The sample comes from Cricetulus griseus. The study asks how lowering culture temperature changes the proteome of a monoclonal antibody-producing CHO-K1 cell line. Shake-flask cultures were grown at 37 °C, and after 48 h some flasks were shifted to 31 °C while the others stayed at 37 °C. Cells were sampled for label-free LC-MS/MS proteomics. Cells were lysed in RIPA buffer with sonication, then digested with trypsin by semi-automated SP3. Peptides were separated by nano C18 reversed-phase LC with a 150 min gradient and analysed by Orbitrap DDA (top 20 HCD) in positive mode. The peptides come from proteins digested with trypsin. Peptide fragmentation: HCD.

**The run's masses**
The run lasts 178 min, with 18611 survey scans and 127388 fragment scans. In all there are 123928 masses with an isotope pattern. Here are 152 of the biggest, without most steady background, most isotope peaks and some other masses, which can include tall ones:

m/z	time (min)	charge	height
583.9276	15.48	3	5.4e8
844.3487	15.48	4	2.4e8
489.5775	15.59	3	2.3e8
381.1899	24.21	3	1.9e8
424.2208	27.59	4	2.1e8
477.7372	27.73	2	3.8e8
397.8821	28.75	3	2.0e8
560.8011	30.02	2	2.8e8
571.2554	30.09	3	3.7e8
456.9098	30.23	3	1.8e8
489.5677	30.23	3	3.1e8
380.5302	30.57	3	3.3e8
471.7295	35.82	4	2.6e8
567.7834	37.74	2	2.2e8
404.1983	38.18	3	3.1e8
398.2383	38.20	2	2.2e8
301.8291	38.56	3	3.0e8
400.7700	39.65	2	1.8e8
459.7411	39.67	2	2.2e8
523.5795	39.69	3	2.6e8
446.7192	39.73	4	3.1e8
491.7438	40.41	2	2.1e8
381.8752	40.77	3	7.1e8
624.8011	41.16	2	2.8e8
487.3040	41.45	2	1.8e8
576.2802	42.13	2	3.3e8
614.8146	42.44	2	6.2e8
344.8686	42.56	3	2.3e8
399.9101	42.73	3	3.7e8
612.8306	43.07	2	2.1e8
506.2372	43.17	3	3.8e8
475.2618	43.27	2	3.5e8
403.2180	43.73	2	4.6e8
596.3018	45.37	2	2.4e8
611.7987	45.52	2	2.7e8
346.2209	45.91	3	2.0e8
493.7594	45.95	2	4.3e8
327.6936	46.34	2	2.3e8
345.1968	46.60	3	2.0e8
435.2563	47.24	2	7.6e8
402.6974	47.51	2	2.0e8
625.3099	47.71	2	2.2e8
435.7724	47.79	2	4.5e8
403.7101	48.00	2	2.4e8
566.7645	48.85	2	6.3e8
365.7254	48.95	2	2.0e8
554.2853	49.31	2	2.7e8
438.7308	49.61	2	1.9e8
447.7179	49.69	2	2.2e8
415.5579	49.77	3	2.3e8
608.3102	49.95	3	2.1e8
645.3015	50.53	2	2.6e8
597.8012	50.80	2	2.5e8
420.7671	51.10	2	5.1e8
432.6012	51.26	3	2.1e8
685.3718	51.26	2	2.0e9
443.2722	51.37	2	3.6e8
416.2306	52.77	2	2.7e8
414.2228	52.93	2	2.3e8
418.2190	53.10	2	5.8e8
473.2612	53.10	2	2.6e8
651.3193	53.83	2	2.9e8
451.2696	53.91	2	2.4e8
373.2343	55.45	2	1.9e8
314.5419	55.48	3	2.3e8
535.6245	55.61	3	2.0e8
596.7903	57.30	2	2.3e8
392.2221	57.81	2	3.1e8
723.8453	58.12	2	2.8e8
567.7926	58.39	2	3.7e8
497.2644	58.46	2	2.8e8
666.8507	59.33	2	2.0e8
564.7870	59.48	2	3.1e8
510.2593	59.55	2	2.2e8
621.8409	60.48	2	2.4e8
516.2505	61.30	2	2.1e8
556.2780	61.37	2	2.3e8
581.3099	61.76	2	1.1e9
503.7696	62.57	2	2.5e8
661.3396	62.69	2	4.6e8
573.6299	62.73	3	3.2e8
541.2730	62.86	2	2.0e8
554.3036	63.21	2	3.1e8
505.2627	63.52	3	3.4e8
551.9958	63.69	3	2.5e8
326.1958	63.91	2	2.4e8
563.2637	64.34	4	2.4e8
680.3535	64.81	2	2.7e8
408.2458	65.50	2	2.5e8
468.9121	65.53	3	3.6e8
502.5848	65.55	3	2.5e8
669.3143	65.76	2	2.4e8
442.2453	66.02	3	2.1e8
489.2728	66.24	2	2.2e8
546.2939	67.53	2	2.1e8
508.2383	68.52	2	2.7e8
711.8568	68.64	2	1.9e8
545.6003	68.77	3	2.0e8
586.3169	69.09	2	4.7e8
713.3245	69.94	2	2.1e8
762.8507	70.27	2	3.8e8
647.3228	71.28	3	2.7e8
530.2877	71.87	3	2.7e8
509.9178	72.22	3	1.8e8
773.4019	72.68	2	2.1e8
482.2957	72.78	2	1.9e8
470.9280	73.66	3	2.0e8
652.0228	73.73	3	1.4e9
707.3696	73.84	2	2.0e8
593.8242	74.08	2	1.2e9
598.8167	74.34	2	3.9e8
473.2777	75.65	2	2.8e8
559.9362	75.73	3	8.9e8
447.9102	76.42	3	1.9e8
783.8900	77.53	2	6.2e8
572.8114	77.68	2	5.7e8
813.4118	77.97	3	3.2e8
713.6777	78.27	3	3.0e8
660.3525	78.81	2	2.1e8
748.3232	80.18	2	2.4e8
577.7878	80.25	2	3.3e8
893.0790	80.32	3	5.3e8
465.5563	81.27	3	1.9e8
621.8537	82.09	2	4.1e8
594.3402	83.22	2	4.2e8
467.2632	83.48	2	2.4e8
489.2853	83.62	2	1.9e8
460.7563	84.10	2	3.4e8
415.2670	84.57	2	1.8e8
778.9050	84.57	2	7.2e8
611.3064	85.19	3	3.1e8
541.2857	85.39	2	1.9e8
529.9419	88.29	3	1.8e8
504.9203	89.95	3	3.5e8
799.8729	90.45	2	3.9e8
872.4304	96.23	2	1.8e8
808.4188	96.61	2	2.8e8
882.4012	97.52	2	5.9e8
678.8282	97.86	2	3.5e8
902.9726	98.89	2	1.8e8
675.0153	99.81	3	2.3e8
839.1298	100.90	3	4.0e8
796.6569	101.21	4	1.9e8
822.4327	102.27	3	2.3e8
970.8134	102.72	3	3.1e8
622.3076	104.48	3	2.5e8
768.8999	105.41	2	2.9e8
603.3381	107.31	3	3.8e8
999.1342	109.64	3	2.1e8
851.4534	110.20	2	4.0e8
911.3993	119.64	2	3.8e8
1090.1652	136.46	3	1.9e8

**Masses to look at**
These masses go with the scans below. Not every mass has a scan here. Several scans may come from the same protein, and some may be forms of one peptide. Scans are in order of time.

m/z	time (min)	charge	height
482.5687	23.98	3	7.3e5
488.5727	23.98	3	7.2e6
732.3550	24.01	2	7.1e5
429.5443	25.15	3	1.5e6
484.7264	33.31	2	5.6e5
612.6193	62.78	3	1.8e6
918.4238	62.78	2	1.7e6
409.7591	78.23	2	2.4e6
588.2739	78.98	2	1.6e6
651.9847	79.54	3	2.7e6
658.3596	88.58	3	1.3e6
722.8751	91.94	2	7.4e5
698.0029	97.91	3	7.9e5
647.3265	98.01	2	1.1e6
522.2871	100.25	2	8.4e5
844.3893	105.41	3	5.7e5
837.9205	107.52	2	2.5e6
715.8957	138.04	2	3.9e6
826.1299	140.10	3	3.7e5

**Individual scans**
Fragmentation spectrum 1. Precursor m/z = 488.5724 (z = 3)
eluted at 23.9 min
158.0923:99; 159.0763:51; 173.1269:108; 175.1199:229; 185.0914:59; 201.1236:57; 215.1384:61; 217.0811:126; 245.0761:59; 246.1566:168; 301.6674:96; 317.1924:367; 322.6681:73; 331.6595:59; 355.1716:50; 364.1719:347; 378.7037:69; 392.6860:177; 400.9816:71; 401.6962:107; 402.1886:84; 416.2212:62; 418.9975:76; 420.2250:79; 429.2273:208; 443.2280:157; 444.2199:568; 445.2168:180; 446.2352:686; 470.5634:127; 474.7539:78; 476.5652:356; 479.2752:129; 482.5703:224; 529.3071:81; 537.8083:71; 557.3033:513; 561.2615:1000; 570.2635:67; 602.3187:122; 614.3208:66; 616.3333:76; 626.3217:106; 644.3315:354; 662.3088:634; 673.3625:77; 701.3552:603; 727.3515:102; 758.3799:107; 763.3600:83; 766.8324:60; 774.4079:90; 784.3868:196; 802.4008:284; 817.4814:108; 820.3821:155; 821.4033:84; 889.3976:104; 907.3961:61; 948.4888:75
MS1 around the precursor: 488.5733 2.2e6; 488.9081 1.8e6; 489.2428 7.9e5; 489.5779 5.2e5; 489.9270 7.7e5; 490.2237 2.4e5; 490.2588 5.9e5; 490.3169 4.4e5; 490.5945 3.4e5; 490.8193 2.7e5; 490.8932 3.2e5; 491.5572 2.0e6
Assignments:
y1: 175.1199
y2: 246.1566
y3: 317.1924
y4: 446.2352
y5: 561.2615
y6: 662.3088
y6++: 331.6595
y7: 763.3600
y8: 820.3821
y9: 907.3961
b3++: 158.0923
b4: 444.2199
b5: 557.3033
b6: 644.3315
b6++: 322.6681
b7: 701.3552
b8: 802.4008
y9-H2O: 889.3976
b6-H2O: 626.3217
b8-H2O: 784.3868
b9-H2O++: 443.2280
a4: 416.2212
a5: 529.3071
a7: 673.3625
a8: 774.4079
precursor-H2O+++: 482.5703
int GT: 159.0763
int LS-CO: 173.1269
int LS: 201.1236
int SE: 217.0811
int DE: 245.0761
Candidate peptides: {"ARSELSGTTDEAAR": "99%"}

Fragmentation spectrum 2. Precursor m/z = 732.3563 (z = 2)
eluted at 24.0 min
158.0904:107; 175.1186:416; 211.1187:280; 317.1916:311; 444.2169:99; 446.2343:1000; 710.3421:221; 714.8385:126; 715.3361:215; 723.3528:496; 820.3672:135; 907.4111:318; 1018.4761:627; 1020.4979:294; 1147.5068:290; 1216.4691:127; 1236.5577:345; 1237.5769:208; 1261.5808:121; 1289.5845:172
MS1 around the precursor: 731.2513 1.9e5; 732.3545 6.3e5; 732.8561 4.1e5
The same neutral mass as scan 1, in a different charge state and at about the same time. The peaks in common include that scan's b4, y1, y3, y4, y8 and y9.
Assignments:
y1: 175.1186
y3: 317.1916
y4: 446.2343
y8: 820.3672
y9: 907.4111
y10: 1020.4979
y12: 1236.5577
b4: 444.2169
b10: 1018.4761
b11: 1147.5068
b13: 1289.5845
y1-NH3: 158.0904
b2-NH3: 211.1187
precursor-H2O++: 723.3528
Candidate peptides: {"ARSELSGTTDEAAR": "99%"}

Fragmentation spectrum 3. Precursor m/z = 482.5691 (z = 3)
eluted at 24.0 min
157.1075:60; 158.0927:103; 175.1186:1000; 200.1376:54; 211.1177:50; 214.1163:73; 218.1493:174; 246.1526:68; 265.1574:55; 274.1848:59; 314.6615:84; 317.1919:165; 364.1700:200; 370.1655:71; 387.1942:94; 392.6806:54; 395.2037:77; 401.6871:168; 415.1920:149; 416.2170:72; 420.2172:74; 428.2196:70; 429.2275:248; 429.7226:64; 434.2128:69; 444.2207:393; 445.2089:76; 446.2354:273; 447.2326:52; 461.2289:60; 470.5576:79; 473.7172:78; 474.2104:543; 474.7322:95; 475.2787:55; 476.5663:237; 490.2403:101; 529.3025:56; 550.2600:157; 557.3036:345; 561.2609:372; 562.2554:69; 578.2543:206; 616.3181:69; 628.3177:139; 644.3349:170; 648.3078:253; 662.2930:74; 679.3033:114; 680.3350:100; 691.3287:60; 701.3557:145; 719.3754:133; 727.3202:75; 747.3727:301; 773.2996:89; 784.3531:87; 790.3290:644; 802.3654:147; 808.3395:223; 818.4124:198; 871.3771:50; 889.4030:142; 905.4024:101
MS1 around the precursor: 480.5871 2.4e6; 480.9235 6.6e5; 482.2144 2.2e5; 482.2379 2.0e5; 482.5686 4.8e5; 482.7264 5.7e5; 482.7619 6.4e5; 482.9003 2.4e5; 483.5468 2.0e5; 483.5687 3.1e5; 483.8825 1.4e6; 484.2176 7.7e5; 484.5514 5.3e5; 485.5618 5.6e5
Assignments:
y1: 175.1186
y2: 246.1526
y3: 317.1919
y4: 446.2354
y5: 561.2609
y8: 802.3654
y8++: 401.6871
y9: 889.4030
y9++: 445.2089
b3++: 158.0927
b4: 444.2207
b5: 557.3036
b6: 644.3349
b7: 701.3557
y1-H2O: 157.1075
y4-H2O: 428.2196
y7-H2O++: 364.1700
y8-H2O: 784.3531
y8-H2O++: 392.6806
b2-NH3: 211.1177
precursor-H2O+++: 476.5663
Candidate peptides: {"ARSELSGTT[Dehydrated]DEAAR": "45%", "ARSELSGT[Dehydrated]TDEAAR": "45%"}

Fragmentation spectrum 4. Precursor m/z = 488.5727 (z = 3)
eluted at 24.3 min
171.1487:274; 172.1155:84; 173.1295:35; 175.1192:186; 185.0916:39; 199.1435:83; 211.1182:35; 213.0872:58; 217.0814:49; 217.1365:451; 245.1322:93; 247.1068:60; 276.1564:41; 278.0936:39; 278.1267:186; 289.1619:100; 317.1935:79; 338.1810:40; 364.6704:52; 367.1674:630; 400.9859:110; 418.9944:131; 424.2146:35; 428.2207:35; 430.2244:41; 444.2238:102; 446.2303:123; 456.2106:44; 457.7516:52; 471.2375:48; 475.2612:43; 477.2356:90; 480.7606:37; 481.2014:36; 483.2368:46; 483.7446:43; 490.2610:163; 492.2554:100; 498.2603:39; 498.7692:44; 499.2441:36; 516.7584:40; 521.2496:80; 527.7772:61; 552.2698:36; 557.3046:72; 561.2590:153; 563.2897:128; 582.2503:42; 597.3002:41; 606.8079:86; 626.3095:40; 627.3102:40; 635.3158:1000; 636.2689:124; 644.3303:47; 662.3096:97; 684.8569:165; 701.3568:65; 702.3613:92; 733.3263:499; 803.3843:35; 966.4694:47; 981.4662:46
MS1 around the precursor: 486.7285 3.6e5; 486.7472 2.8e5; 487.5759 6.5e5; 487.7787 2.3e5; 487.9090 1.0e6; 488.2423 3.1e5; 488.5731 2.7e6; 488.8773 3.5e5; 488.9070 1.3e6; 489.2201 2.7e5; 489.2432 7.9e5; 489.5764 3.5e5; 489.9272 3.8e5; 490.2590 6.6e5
Same precursor as scan 1 and at about the same time. The peaks in common include that scan's b5, b6, b7, y1, y3, y4, y5 and y6.
Assignments:
y1: 175.1192
y3: 317.1935
y4: 446.2303
y5: 561.2590
y6: 662.3096
b4: 444.2238
b5: 557.3046
b6: 644.3303
b7: 701.3568
y4-H2O: 428.2207
b2-NH3: 211.1182
b6-NH3: 627.3102
Candidate peptides: {"ARSELSGTTDEAAR": "90%"}

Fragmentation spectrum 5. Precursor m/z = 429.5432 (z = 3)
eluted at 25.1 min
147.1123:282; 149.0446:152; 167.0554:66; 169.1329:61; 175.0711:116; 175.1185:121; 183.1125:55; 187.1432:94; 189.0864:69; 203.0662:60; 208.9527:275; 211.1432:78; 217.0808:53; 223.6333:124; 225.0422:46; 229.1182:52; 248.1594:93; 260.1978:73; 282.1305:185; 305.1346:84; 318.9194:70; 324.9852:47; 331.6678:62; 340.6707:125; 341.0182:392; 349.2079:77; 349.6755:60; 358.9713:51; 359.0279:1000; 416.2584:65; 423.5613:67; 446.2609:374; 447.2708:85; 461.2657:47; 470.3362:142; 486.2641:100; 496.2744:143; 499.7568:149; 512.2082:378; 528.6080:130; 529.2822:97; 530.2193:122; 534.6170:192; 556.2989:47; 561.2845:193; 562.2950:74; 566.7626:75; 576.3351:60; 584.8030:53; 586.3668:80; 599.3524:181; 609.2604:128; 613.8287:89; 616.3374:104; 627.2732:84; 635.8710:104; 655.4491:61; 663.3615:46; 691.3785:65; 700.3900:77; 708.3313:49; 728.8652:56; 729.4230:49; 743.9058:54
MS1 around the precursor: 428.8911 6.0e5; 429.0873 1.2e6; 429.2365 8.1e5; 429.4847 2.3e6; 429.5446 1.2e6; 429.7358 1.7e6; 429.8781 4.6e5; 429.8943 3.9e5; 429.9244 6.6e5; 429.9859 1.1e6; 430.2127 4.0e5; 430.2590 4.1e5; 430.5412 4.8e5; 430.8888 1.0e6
Assignments:
y1: 147.1123
y2: 248.1594
y3: 349.2079
y4: 446.2609
y4++: 223.6333
y5: 561.2845
b4: 530.2193
b5: 627.2732
b4-H2O: 512.2082
b5-H2O: 609.2604
b5-H2O++: 305.1346
b6-H2O: 708.3313
a2: 217.0808
Candidate peptides: {"EDREPVDPTTK": "99%"}

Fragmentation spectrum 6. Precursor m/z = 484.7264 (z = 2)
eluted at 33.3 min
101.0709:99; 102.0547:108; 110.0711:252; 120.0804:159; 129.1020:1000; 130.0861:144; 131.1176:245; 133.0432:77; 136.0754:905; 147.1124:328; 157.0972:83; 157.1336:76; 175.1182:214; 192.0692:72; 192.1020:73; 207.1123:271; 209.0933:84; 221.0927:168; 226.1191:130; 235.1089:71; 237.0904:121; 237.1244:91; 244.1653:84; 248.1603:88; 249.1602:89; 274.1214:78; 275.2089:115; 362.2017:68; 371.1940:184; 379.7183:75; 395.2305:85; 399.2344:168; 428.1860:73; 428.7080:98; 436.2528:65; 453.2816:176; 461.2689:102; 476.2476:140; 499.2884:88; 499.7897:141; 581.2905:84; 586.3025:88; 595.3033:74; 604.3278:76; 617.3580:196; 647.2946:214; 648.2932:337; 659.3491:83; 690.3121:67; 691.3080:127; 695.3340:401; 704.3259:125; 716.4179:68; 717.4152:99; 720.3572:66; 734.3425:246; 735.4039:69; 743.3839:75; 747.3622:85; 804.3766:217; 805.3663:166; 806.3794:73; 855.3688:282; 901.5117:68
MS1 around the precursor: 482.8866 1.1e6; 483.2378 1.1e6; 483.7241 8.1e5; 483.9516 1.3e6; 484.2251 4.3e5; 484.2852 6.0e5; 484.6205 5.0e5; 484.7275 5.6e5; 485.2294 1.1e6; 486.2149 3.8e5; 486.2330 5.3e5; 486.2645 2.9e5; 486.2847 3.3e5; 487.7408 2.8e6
Assignments:
y1: 147.1124
y2: 248.1603
y3: 395.2305
y5: 581.2905
y6: 695.3340
y7: 855.3688
y7++: 428.1860
b2: 274.1214
y1-H2O: 129.1020
y1-NH3: 130.0861
E immonium: 102.0547
F immonium: 120.0804
C(cam) immonium: 133.0432
Candidate peptides: {"LC[Carbamidomethyl]NGEFTK": "99%"}

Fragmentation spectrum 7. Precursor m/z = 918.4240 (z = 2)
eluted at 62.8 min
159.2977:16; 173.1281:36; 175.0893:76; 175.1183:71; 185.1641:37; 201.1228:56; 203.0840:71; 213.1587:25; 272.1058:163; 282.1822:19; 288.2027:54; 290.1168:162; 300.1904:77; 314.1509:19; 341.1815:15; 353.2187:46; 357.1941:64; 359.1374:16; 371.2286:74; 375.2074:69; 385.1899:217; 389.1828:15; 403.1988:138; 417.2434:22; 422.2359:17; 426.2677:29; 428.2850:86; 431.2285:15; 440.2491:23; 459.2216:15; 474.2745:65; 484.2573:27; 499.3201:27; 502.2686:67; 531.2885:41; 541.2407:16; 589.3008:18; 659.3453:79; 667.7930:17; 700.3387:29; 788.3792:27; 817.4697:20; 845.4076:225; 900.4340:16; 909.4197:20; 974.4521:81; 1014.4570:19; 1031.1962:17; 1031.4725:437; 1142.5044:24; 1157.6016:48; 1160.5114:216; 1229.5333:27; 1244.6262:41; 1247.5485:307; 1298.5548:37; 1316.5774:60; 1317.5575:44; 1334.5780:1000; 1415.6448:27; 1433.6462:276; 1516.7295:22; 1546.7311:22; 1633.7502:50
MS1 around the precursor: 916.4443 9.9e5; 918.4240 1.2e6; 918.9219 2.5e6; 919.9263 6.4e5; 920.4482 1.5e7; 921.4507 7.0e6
Assignments:
y1: 175.1183
y2: 288.2027
y3: 417.2434
y4: 531.2885
y5: 659.3453
y7: 845.4076
y8: 974.4521
y9: 1031.4725
y10: 1160.5114
y11: 1247.5485
y12: 1334.5780
y12++: 667.7930
y13: 1433.6462
y14: 1546.7311
y15: 1633.7502
b2: 203.0840
b3: 290.1168
b4: 403.1988
b5: 502.2686
b6: 589.3008
y10-H2O: 1142.5044
y11-H2O: 1229.5333
y12-H2O: 1316.5774
y12-NH3: 1317.5575
y13-H2O: 1415.6448
b3-H2O: 272.1058
b4-H2O: 385.1899
b5-H2O: 484.2573
a2: 175.0893
a4: 375.2074
a5: 474.2745
precursor-H2O++: 909.4197
int SL-CO: 173.1281
int LV-CO: 185.1641
int SL: 201.1228
int LV: 213.1587
int SLV-H2O: 282.1822
int SLV: 300.1904
int MSLV: 431.2285
Candidate peptides: {"AMSLVSSEGEGEQNEIR": "99%"}

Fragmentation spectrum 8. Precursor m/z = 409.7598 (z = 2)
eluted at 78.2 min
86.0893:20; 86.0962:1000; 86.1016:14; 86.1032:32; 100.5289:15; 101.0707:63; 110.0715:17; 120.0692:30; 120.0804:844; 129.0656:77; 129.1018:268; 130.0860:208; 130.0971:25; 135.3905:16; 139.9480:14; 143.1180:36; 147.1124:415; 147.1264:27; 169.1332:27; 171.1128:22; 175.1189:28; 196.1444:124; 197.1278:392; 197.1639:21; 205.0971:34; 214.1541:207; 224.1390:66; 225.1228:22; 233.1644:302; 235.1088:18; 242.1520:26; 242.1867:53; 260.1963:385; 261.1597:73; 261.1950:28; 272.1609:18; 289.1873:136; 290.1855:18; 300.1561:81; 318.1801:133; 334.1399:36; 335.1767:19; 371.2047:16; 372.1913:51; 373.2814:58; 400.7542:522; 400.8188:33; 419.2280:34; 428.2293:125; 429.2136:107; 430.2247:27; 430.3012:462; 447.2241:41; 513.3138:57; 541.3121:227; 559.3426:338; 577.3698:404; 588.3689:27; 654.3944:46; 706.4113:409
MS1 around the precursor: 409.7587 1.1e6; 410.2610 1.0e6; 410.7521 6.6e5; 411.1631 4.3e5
Assignments:
y1: 147.1124
y2: 260.1963
y3: 373.2814
y4: 430.3012
y5: 577.3698
y5++: 289.1873
b2: 242.1520
y1-H2O: 129.1018
y1-NH3: 130.0860
y2-H2O: 242.1867
b2-H2O: 224.1390
b2-NH3: 225.1228
b3-H2O: 371.2047
b3-NH3: 372.1913
b4-H2O: 428.2293
b4-NH3: 429.2136
b5-H2O: 541.3121
b6-H2O: 654.3944
a1: 101.0707
a2: 214.1541
precursor-H2O++: 400.7542
int GI-CO: 143.1180
int GI: 171.1128
int FG: 205.0971
int IF-CO: 233.1644
int IF: 261.1597
int IFG: 318.1801
L/I immonium: 86.0962
F immonium: 120.0804
Candidate peptides: {"QIFGILK": "99%"}

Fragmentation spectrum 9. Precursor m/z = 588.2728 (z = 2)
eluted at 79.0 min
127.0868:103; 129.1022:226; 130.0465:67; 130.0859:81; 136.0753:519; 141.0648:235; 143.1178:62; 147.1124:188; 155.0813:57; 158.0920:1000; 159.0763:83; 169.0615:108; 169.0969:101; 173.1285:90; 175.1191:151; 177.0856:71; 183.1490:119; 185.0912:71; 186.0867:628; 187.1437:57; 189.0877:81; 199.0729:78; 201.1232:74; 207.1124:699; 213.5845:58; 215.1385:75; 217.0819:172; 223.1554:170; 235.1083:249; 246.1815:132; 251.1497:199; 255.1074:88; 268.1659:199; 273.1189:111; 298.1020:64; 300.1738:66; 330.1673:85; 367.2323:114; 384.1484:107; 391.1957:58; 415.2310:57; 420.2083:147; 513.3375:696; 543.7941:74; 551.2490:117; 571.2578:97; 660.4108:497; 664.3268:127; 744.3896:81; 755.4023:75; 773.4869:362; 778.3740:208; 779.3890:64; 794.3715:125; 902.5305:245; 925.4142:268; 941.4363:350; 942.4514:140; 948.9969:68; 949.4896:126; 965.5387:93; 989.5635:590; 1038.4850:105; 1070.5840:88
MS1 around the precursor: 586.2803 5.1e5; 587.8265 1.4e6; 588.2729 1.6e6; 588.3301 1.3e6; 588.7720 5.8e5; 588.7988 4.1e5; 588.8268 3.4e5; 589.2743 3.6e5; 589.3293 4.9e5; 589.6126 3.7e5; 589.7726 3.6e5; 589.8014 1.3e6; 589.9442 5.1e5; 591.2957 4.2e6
Assignments:
y1: 147.1124
y4: 420.2083
y5: 551.2490
y6: 664.3268
y7: 778.3740
y8: 941.4363
b2: 235.1083
y1-H2O: 129.1022
y1-NH3: 130.0859
a2: 207.1124
int YNL: 391.1957
Y immonium: 136.0753
Candidate peptides: {"SFYNLMTGDK": "99%"}
Likely interfering peptide: NASELFPAVVK, charge 2, m/z 587.83; its peaks: b2 186.0867, y2 246.1815, b3 273.1189, y5 513.3375, y6 660.4108, y7 773.4869, y8 902.5305, y9 989.5635

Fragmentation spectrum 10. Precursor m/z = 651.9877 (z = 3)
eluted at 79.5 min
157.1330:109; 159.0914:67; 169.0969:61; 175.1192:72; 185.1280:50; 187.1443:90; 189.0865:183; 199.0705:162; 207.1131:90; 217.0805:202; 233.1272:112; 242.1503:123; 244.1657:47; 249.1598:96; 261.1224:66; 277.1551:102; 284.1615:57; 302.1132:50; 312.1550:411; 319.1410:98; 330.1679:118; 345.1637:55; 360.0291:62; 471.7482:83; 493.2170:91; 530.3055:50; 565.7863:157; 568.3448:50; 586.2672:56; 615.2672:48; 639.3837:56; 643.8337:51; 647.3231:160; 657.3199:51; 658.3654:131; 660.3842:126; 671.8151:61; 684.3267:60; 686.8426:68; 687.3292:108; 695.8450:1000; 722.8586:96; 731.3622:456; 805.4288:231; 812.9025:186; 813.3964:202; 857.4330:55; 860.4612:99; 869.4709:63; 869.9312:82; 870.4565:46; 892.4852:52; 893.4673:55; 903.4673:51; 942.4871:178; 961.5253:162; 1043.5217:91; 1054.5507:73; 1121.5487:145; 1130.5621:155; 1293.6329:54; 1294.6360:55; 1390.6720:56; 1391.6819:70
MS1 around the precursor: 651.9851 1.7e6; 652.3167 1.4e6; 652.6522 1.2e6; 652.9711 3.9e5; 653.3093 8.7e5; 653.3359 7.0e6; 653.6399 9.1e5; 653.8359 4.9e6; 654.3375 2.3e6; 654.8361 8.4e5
Assignments:
y1: 175.1192
y4: 530.3055
y5: 658.3654
y6: 805.4288
y7: 942.4871
y7++: 471.7482
y8: 1043.5217
y9: 1130.5621
y9++: 565.7863
y10: 1293.6329
y10++: 647.3231
y11: 1390.6720
y11++: 695.8450
y12++: 731.3622
y13++: 812.9025
b2: 217.0805
b3: 330.1679
y11-H2O++: 686.8426
y11-NH3++: 687.3292
y12-NH3++: 722.8586
b2-H2O: 199.0705
b3-H2O: 312.1550
a2: 189.0865
int AP: 169.0969
int PY-CO: 233.1272
int QL: 242.1503
int LY-CO: 249.1598
int PY: 261.1224
int LY: 277.1551
y10 iso1: 1294.6360
y11 iso1: 1391.6819
Candidate peptides: {"DTLYAPYSTHFQLQNR": "99%"}

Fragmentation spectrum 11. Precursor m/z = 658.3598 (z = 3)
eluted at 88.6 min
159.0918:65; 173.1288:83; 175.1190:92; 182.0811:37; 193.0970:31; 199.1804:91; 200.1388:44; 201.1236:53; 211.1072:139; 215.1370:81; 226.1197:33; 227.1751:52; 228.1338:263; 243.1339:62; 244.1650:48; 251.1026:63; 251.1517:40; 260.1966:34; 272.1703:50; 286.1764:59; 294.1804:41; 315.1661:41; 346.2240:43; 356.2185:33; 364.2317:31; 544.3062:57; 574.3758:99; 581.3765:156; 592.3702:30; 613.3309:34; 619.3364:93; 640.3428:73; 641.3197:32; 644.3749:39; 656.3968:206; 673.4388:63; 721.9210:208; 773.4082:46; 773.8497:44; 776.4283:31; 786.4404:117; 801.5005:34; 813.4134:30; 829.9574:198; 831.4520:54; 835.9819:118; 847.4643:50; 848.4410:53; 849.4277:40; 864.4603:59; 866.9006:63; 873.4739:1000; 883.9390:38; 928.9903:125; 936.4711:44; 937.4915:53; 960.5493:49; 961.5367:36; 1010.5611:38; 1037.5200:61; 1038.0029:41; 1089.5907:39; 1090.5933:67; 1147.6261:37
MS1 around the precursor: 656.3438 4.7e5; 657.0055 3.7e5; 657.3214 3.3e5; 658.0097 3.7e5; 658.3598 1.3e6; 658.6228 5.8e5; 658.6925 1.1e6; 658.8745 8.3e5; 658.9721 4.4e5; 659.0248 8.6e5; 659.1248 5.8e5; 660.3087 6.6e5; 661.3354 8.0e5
Assignments:
y1: 175.1190
y10++: 592.3702
y12++: 656.3968
y13++: 721.9210
y14++: 786.4404
y15++: 829.9574
y16++: 873.4739
b2: 228.1338
b3: 315.1661
y16-H2O++: 864.4603
y17-NH3++: 928.9903
b2-NH3: 211.1072
a2: 200.1388
int IL-CO: 199.1804
int IL: 227.1751
Candidate peptides: {"VQSSEMGASVLVMRPILR": "90%"}

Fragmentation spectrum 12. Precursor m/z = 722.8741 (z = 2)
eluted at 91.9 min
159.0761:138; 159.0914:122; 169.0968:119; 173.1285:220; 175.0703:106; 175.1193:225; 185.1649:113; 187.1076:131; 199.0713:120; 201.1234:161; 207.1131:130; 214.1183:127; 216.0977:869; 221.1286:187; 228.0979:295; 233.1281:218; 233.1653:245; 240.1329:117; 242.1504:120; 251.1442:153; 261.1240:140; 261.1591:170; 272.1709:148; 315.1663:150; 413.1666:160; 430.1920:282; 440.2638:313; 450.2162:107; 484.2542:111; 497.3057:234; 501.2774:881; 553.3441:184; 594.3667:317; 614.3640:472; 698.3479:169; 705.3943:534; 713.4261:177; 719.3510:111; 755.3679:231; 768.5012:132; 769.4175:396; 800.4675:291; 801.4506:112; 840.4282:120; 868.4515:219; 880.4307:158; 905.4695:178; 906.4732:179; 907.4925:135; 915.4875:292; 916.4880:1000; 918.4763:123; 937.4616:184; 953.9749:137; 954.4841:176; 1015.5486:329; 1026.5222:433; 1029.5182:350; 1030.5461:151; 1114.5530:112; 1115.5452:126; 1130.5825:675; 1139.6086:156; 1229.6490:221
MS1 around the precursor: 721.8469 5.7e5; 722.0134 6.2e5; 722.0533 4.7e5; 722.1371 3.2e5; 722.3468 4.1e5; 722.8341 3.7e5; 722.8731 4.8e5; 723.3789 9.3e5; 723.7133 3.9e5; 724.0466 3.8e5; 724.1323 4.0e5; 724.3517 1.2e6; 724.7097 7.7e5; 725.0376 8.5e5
Assignments:
y1: 175.1193
y2: 272.1709
y4: 440.2638
y5: 553.3441
y7: 769.4175
y8: 916.4880
y9: 1015.5486
y10: 1130.5825
y11: 1229.6490
b2: 216.0977
b3: 315.1663
b4: 430.1920
b2-NH3: 199.0713
b4-NH3: 413.1666
Candidate peptides: {"TNVDVFSELPAPR": "99%"}

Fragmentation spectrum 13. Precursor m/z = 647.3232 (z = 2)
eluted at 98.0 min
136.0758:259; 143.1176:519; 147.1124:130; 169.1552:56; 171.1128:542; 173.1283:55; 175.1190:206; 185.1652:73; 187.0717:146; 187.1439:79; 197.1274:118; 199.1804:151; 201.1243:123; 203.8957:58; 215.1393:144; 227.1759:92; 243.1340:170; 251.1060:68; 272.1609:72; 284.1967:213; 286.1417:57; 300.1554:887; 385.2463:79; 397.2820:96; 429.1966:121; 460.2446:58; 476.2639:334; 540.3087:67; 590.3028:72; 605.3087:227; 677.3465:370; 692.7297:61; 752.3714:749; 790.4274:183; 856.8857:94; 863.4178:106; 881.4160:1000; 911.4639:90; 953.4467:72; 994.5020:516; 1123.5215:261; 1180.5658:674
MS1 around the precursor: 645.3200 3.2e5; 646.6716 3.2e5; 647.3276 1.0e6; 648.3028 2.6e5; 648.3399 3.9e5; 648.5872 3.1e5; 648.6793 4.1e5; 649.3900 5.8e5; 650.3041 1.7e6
Assignments:
y1: 175.1190
y4: 476.2639
y5: 605.3087
y6: 752.3714
y7: 881.4160
y8: 994.5020
y10: 1180.5658
b2: 171.1128
b3: 300.1554
a2: 143.1176
a3: 272.1609
int GE: 187.0717
int EI-CO: 215.1393
int EI: 243.1340
int GEIE: 429.1966
Candidate peptides: {"IGEIEFEGLMR": "90%"}

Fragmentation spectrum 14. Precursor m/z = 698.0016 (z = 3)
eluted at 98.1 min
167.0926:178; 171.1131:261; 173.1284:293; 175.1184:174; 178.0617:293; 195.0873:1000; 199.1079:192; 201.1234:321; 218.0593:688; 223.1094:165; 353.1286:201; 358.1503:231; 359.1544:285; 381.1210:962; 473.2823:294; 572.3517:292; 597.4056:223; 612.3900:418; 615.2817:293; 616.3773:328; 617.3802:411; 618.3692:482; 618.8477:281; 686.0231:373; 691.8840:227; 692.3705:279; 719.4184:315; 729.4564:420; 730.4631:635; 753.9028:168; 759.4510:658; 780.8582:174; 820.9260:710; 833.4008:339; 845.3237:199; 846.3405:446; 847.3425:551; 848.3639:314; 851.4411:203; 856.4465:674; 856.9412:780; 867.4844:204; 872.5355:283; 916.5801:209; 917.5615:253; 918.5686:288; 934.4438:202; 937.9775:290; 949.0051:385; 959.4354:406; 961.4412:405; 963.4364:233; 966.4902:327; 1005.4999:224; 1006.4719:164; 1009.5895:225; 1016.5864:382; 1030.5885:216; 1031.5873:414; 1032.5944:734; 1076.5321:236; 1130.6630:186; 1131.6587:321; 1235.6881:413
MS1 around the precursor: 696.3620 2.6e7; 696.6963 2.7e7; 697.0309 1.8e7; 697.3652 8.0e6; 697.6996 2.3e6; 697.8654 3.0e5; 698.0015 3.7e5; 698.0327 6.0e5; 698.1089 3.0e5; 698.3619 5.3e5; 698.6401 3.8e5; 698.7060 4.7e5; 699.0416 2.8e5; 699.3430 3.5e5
Assignments:
y1: 175.1184
y6: 612.3900
y7: 759.4510
y8: 872.5355
y9: 1009.5895
y11: 1235.6881
y12++: 691.8840
y15++: 820.9260
y16++: 856.4465
y17++: 937.9775
y18++: 966.4902
b2: 218.0593
b3: 381.1210
b18++: 959.4354
a3: 353.1286
y16++ iso1: 856.9412
Candidate peptides: {"C[Carbamidomethyl]GYAGSNFPEHIFPALVGR": "99%"}

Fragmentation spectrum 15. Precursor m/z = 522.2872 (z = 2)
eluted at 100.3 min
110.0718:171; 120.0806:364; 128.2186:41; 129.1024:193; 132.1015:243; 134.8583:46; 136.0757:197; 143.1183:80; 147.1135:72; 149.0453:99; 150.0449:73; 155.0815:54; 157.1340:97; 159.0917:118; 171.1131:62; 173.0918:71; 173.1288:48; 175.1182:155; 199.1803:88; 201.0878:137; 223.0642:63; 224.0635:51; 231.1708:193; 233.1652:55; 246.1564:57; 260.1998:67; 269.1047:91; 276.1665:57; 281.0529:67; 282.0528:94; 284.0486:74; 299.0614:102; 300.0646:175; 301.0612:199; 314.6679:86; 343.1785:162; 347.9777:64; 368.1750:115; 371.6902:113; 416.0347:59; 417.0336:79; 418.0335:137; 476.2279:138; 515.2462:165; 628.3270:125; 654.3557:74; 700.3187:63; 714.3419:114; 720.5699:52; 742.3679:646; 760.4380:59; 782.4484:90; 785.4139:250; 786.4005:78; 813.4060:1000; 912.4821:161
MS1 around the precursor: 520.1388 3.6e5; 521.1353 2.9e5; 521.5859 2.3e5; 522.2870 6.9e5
Assignments:
y1: 132.1015
y2: 231.1708
b2: 269.1047
b3: 368.1750
b4: 515.2462
b5: 628.3270
b5++: 314.6679
b6++: 343.1785
b7: 742.3679
b7++: 371.6902
b8: 813.4060
b9: 912.4821
a8: 785.4139
int LG-CO: 143.1183
int LG: 171.1131
H immonium: 110.0718
F immonium: 120.0806
Candidate peptides: {"HMVFLGGAVL": "99%"}

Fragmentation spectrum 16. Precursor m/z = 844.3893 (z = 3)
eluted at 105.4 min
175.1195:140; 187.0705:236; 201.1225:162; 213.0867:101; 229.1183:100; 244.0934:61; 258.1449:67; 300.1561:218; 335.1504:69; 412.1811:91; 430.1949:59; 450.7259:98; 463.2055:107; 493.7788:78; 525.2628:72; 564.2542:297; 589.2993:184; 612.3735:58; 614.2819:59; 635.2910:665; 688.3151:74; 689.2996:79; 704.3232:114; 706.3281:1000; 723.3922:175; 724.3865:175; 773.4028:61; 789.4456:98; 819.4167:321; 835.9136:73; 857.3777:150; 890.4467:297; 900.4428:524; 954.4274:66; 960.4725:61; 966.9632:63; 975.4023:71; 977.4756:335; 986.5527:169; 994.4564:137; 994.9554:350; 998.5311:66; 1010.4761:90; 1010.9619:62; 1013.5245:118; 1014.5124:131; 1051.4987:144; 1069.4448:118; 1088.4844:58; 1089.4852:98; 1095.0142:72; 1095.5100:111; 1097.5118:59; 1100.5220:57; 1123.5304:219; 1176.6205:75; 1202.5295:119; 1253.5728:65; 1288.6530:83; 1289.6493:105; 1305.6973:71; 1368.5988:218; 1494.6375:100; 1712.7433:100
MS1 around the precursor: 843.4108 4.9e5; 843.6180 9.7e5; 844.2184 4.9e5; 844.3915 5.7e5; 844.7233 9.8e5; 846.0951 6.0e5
Assignments:
y1: 175.1195
y2: 335.1504
y3: 463.2055
y4: 564.2542
y5: 635.2910
y6: 706.3281
y7: 819.4167
y8: 890.4467
y9: 977.4756
b2: 187.0705
b3: 300.1561
b11: 1010.4761
b13: 1253.5728
b14: 1368.5988
b17: 1712.7433
y6-H2O: 688.3151
y6-NH3: 689.2996
y9-NH3: 960.4725
int LD-CO: 201.1225
int PD: 213.0867
int LD: 229.1183
int DQ: 244.0934
int SGL: 258.1449
Candidate peptides: {"GELPDPSGSGLDQDWSAIAATQC[Carbamidomethyl]R": "99%"}

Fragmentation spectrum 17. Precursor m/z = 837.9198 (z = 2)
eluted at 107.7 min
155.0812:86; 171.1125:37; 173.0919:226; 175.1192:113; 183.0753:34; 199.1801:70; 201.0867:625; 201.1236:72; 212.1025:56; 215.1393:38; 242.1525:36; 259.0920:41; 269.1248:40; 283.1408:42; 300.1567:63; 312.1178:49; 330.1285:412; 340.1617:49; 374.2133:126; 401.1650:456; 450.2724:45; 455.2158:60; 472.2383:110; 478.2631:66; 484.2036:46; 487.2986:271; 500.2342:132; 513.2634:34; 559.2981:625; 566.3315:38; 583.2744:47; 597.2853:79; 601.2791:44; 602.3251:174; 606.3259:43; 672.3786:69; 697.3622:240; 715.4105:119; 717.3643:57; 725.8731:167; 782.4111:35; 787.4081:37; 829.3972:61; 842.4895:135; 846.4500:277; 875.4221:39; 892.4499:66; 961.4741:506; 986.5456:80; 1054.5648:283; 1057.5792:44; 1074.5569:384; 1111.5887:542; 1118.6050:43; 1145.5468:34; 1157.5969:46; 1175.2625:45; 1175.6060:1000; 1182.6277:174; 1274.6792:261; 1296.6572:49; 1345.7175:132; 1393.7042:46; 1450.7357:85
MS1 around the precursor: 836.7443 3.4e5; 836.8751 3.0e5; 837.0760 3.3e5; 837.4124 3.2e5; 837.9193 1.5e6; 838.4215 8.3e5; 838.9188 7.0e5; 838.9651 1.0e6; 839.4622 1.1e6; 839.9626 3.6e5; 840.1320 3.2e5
Assignments:
y1: 175.1192
y4: 374.2133
y5: 487.2986
y6: 602.3251
y7: 715.4105
y8: 846.4500
y9: 961.4741
y10: 1074.5569
y11: 1175.6060
y12: 1274.6792
y13: 1345.7175
b2: 201.0867
b3: 330.1285
b4: 401.1650
b5: 500.2342
b6: 601.2791
b8: 829.3972
y9-H2O++: 472.2383
y11-H2O: 1157.5969
b2-H2O: 183.0753
b3-H2O: 312.1178
b6-H2O: 583.2744
a2: 173.0919
int AV: 171.1125
int VT: 201.1236
int TL: 215.1393
int EE: 259.0920
int EAV: 300.1567
Candidate peptides: {"AEEAVTLDMLDLGAAR": "99%"}

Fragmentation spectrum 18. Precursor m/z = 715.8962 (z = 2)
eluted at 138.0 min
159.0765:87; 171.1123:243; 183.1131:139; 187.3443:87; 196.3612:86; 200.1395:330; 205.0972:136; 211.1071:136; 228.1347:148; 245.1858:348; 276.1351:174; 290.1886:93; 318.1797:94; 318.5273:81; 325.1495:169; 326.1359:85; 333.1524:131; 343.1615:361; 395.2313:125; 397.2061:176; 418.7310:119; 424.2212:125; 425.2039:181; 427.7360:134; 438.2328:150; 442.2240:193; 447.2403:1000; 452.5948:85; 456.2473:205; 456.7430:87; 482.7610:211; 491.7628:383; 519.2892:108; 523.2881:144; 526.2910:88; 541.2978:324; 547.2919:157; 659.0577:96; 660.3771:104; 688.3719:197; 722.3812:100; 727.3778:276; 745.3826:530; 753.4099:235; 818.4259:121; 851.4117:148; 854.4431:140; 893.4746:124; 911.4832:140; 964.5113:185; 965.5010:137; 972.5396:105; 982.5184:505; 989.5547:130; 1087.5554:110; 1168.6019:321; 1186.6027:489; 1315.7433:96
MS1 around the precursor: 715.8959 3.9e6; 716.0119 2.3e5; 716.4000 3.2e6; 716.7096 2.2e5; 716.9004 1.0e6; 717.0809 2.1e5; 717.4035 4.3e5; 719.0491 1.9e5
Assignments:
y2: 245.1858
y10: 989.5547
b2: 228.1347
b3: 343.1615
b4: 442.2240
b7: 753.4099
b9: 911.4832
b10: 982.5184
b12: 1186.6027
y7-H2O: 660.3771
b2-NH3: 211.1071
b3-H2O: 325.1495
b3-NH3: 326.1359
b4-H2O: 424.2212
b4-NH3: 425.2039
b9-H2O: 893.4746
b10-H2O: 964.5113
b10-NH3: 965.5010
b12-H2O: 1168.6019
a2: 200.1395
int GAF: 276.1351
int FGI: 318.1797
int GAFG: 333.1524
int PTLTGA: 541.2978
Candidate peptides: {"QVDVPTLTGAFGIL": "99%"}

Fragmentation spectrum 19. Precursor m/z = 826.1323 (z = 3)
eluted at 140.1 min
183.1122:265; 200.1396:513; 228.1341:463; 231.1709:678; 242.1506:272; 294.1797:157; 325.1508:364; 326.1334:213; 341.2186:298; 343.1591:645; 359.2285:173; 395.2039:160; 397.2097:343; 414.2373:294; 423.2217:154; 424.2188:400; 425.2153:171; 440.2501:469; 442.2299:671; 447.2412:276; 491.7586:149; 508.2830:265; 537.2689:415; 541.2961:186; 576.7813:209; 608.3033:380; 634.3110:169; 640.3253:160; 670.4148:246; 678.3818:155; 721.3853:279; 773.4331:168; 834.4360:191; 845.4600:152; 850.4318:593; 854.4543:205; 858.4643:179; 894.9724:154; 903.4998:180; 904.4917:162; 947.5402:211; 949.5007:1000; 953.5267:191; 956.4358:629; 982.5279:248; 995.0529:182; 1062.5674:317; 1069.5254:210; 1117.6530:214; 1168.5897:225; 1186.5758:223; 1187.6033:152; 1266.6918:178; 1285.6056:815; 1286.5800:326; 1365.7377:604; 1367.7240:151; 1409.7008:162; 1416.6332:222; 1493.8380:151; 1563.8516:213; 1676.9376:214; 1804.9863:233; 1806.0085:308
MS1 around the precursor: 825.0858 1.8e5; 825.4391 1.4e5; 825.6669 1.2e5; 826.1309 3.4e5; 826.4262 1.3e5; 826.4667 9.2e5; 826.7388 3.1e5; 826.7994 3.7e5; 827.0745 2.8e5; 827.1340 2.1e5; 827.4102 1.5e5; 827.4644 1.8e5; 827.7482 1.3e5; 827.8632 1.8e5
Relative to scan 18, the neutral mass is about 1045.60 Da heavier. The peaks in common include scan 18's b2, b3, b4 and b10.
Assignments:
y2: 231.1709
y3: 359.2285
y6: 670.4148
b2: 228.1341
b3: 343.1591
b4: 442.2299
b6: 640.3253
b8: 854.4543
b10: 982.5279
y3-H2O: 341.2186
b3-H2O: 325.1508
b3-NH3: 326.1334
b4-H2O: 424.2188
b12-H2O: 1168.5897
b17-H2O++: 845.4600
b18-H2O++: 894.9724
a2: 200.1396
a4: 414.2373
int ASHV: 395.2039
int PTLQ: 440.2501
int PTLTGA: 541.2961
Candidate peptides: {"QVDVPTLTGAFGILASHVPTLQVL": "90%"}

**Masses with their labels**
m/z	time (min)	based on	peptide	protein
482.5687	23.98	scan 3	ARSELSGTT[Dehydrated]DEAAR (site uncertain)	ATP synthase F(1) complex subunit delta, mitochondrial (A0A061I2Y3)
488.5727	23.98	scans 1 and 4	ARSELSGTTDEAAR	ATP synthase F(1) complex subunit delta, mitochondrial (A0A061I2Y3)
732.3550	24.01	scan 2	ARSELSGTTDEAAR	ATP synthase F(1) complex subunit delta, mitochondrial (A0A061I2Y3)
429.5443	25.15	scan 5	EDREPVDPTTK	Inositol 1,4,5-trisphosphate receptor (A0A8C2LFY5)
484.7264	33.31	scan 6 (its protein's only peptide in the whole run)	LC[Carbamidomethyl]NGEFTK	Alpha-tectorin (G3I8K2) (rests on one peptide)
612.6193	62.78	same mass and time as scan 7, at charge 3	AMSLVSSEGEGEQNEIR	Inositol 1,4,5-trisphosphate receptor (A0A8C2LFY5)
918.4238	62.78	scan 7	AMSLVSSEGEGEQNEIR	Inositol 1,4,5-trisphosphate receptor (A0A8C2LFY5)
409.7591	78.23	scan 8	QIFGILK	Inositol 1,4,5-trisphosphate receptor (A0A8C2LFY5)
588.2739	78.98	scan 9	SFYNLMTGDK	Inositol 1,4,5-trisphosphate receptor (A0A8C2LFY5)
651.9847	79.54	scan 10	DTLYAPYSTHFQLQNR	Gprc5a
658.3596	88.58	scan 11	VQSSEMGASVLVMRPILR	Inositol 1,4,5-trisphosphate receptor (A0A8C2LFY5)
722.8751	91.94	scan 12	TNVDVFSELPAPR	Gprc5a
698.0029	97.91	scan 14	C[Carbamidomethyl]GYAGSNFPEHIFPALVGR	Actin-related protein 2 (A0A8C2QJM9)
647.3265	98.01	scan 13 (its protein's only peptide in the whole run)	IGEIEFEGLMR	Gamma-adducin (G3IMN3) (rests on one peptide)
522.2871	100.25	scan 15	HMVFLGGAVL	Actin-related protein 2 (A0A8C2QJM9)
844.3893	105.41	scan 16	GELPDPSGSGLDQDWSAIAATQC[Carbamidomethyl]R	Inositol 1,4,5-trisphosphate receptor (A0A8C2LFY5)
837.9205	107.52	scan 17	AEEAVTLDMLDLGAAR	ATP synthase F(1) complex subunit delta, mitochondrial (A0A061I2Y3)
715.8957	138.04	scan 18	QVDVPTLTGAFGIL	ATP synthase F(1) complex subunit delta, mitochondrial (A0A061I2Y3)
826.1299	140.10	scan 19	QVDVPTLTGAFGILASHVPTLQVL	ATP synthase F(1) complex subunit delta, mitochondrial (A0A061I2Y3)

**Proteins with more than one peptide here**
- Scans 1, 2, 3, 4, 17, 18 and 19: 4 peptides of ATP synthase F(1) complex subunit delta, mitochondrial (H671_5g15054, A0A061I2Y3). These scans cover residues 96-119, 155-170 and 176-189 of its 207 residues.
- Scans 5, 7, 8, 9, 11 and 16: 6 peptides of Inositol 1,4,5-trisphosphate receptor (A0A8C2LFY5). These scans cover residues 519-525, 1706-1729, 1773-1782, 1819-1829, 1859-1876 and 2608-2624 of its 2672 residues.
- Scans 10 and 12: 2 peptides of G protein-coupled receptor, family C, group 5, member A (Gprc5a, G3HB39). These scans cover residues 158-170 and 311-326 of its 354 residues.
- Scans 14 and 15: 2 peptides of Actin-related protein 2 (LOC118237649, A0A8C2QJM9). These scans cover residues 20-38 and 352-361 of its 394 residues.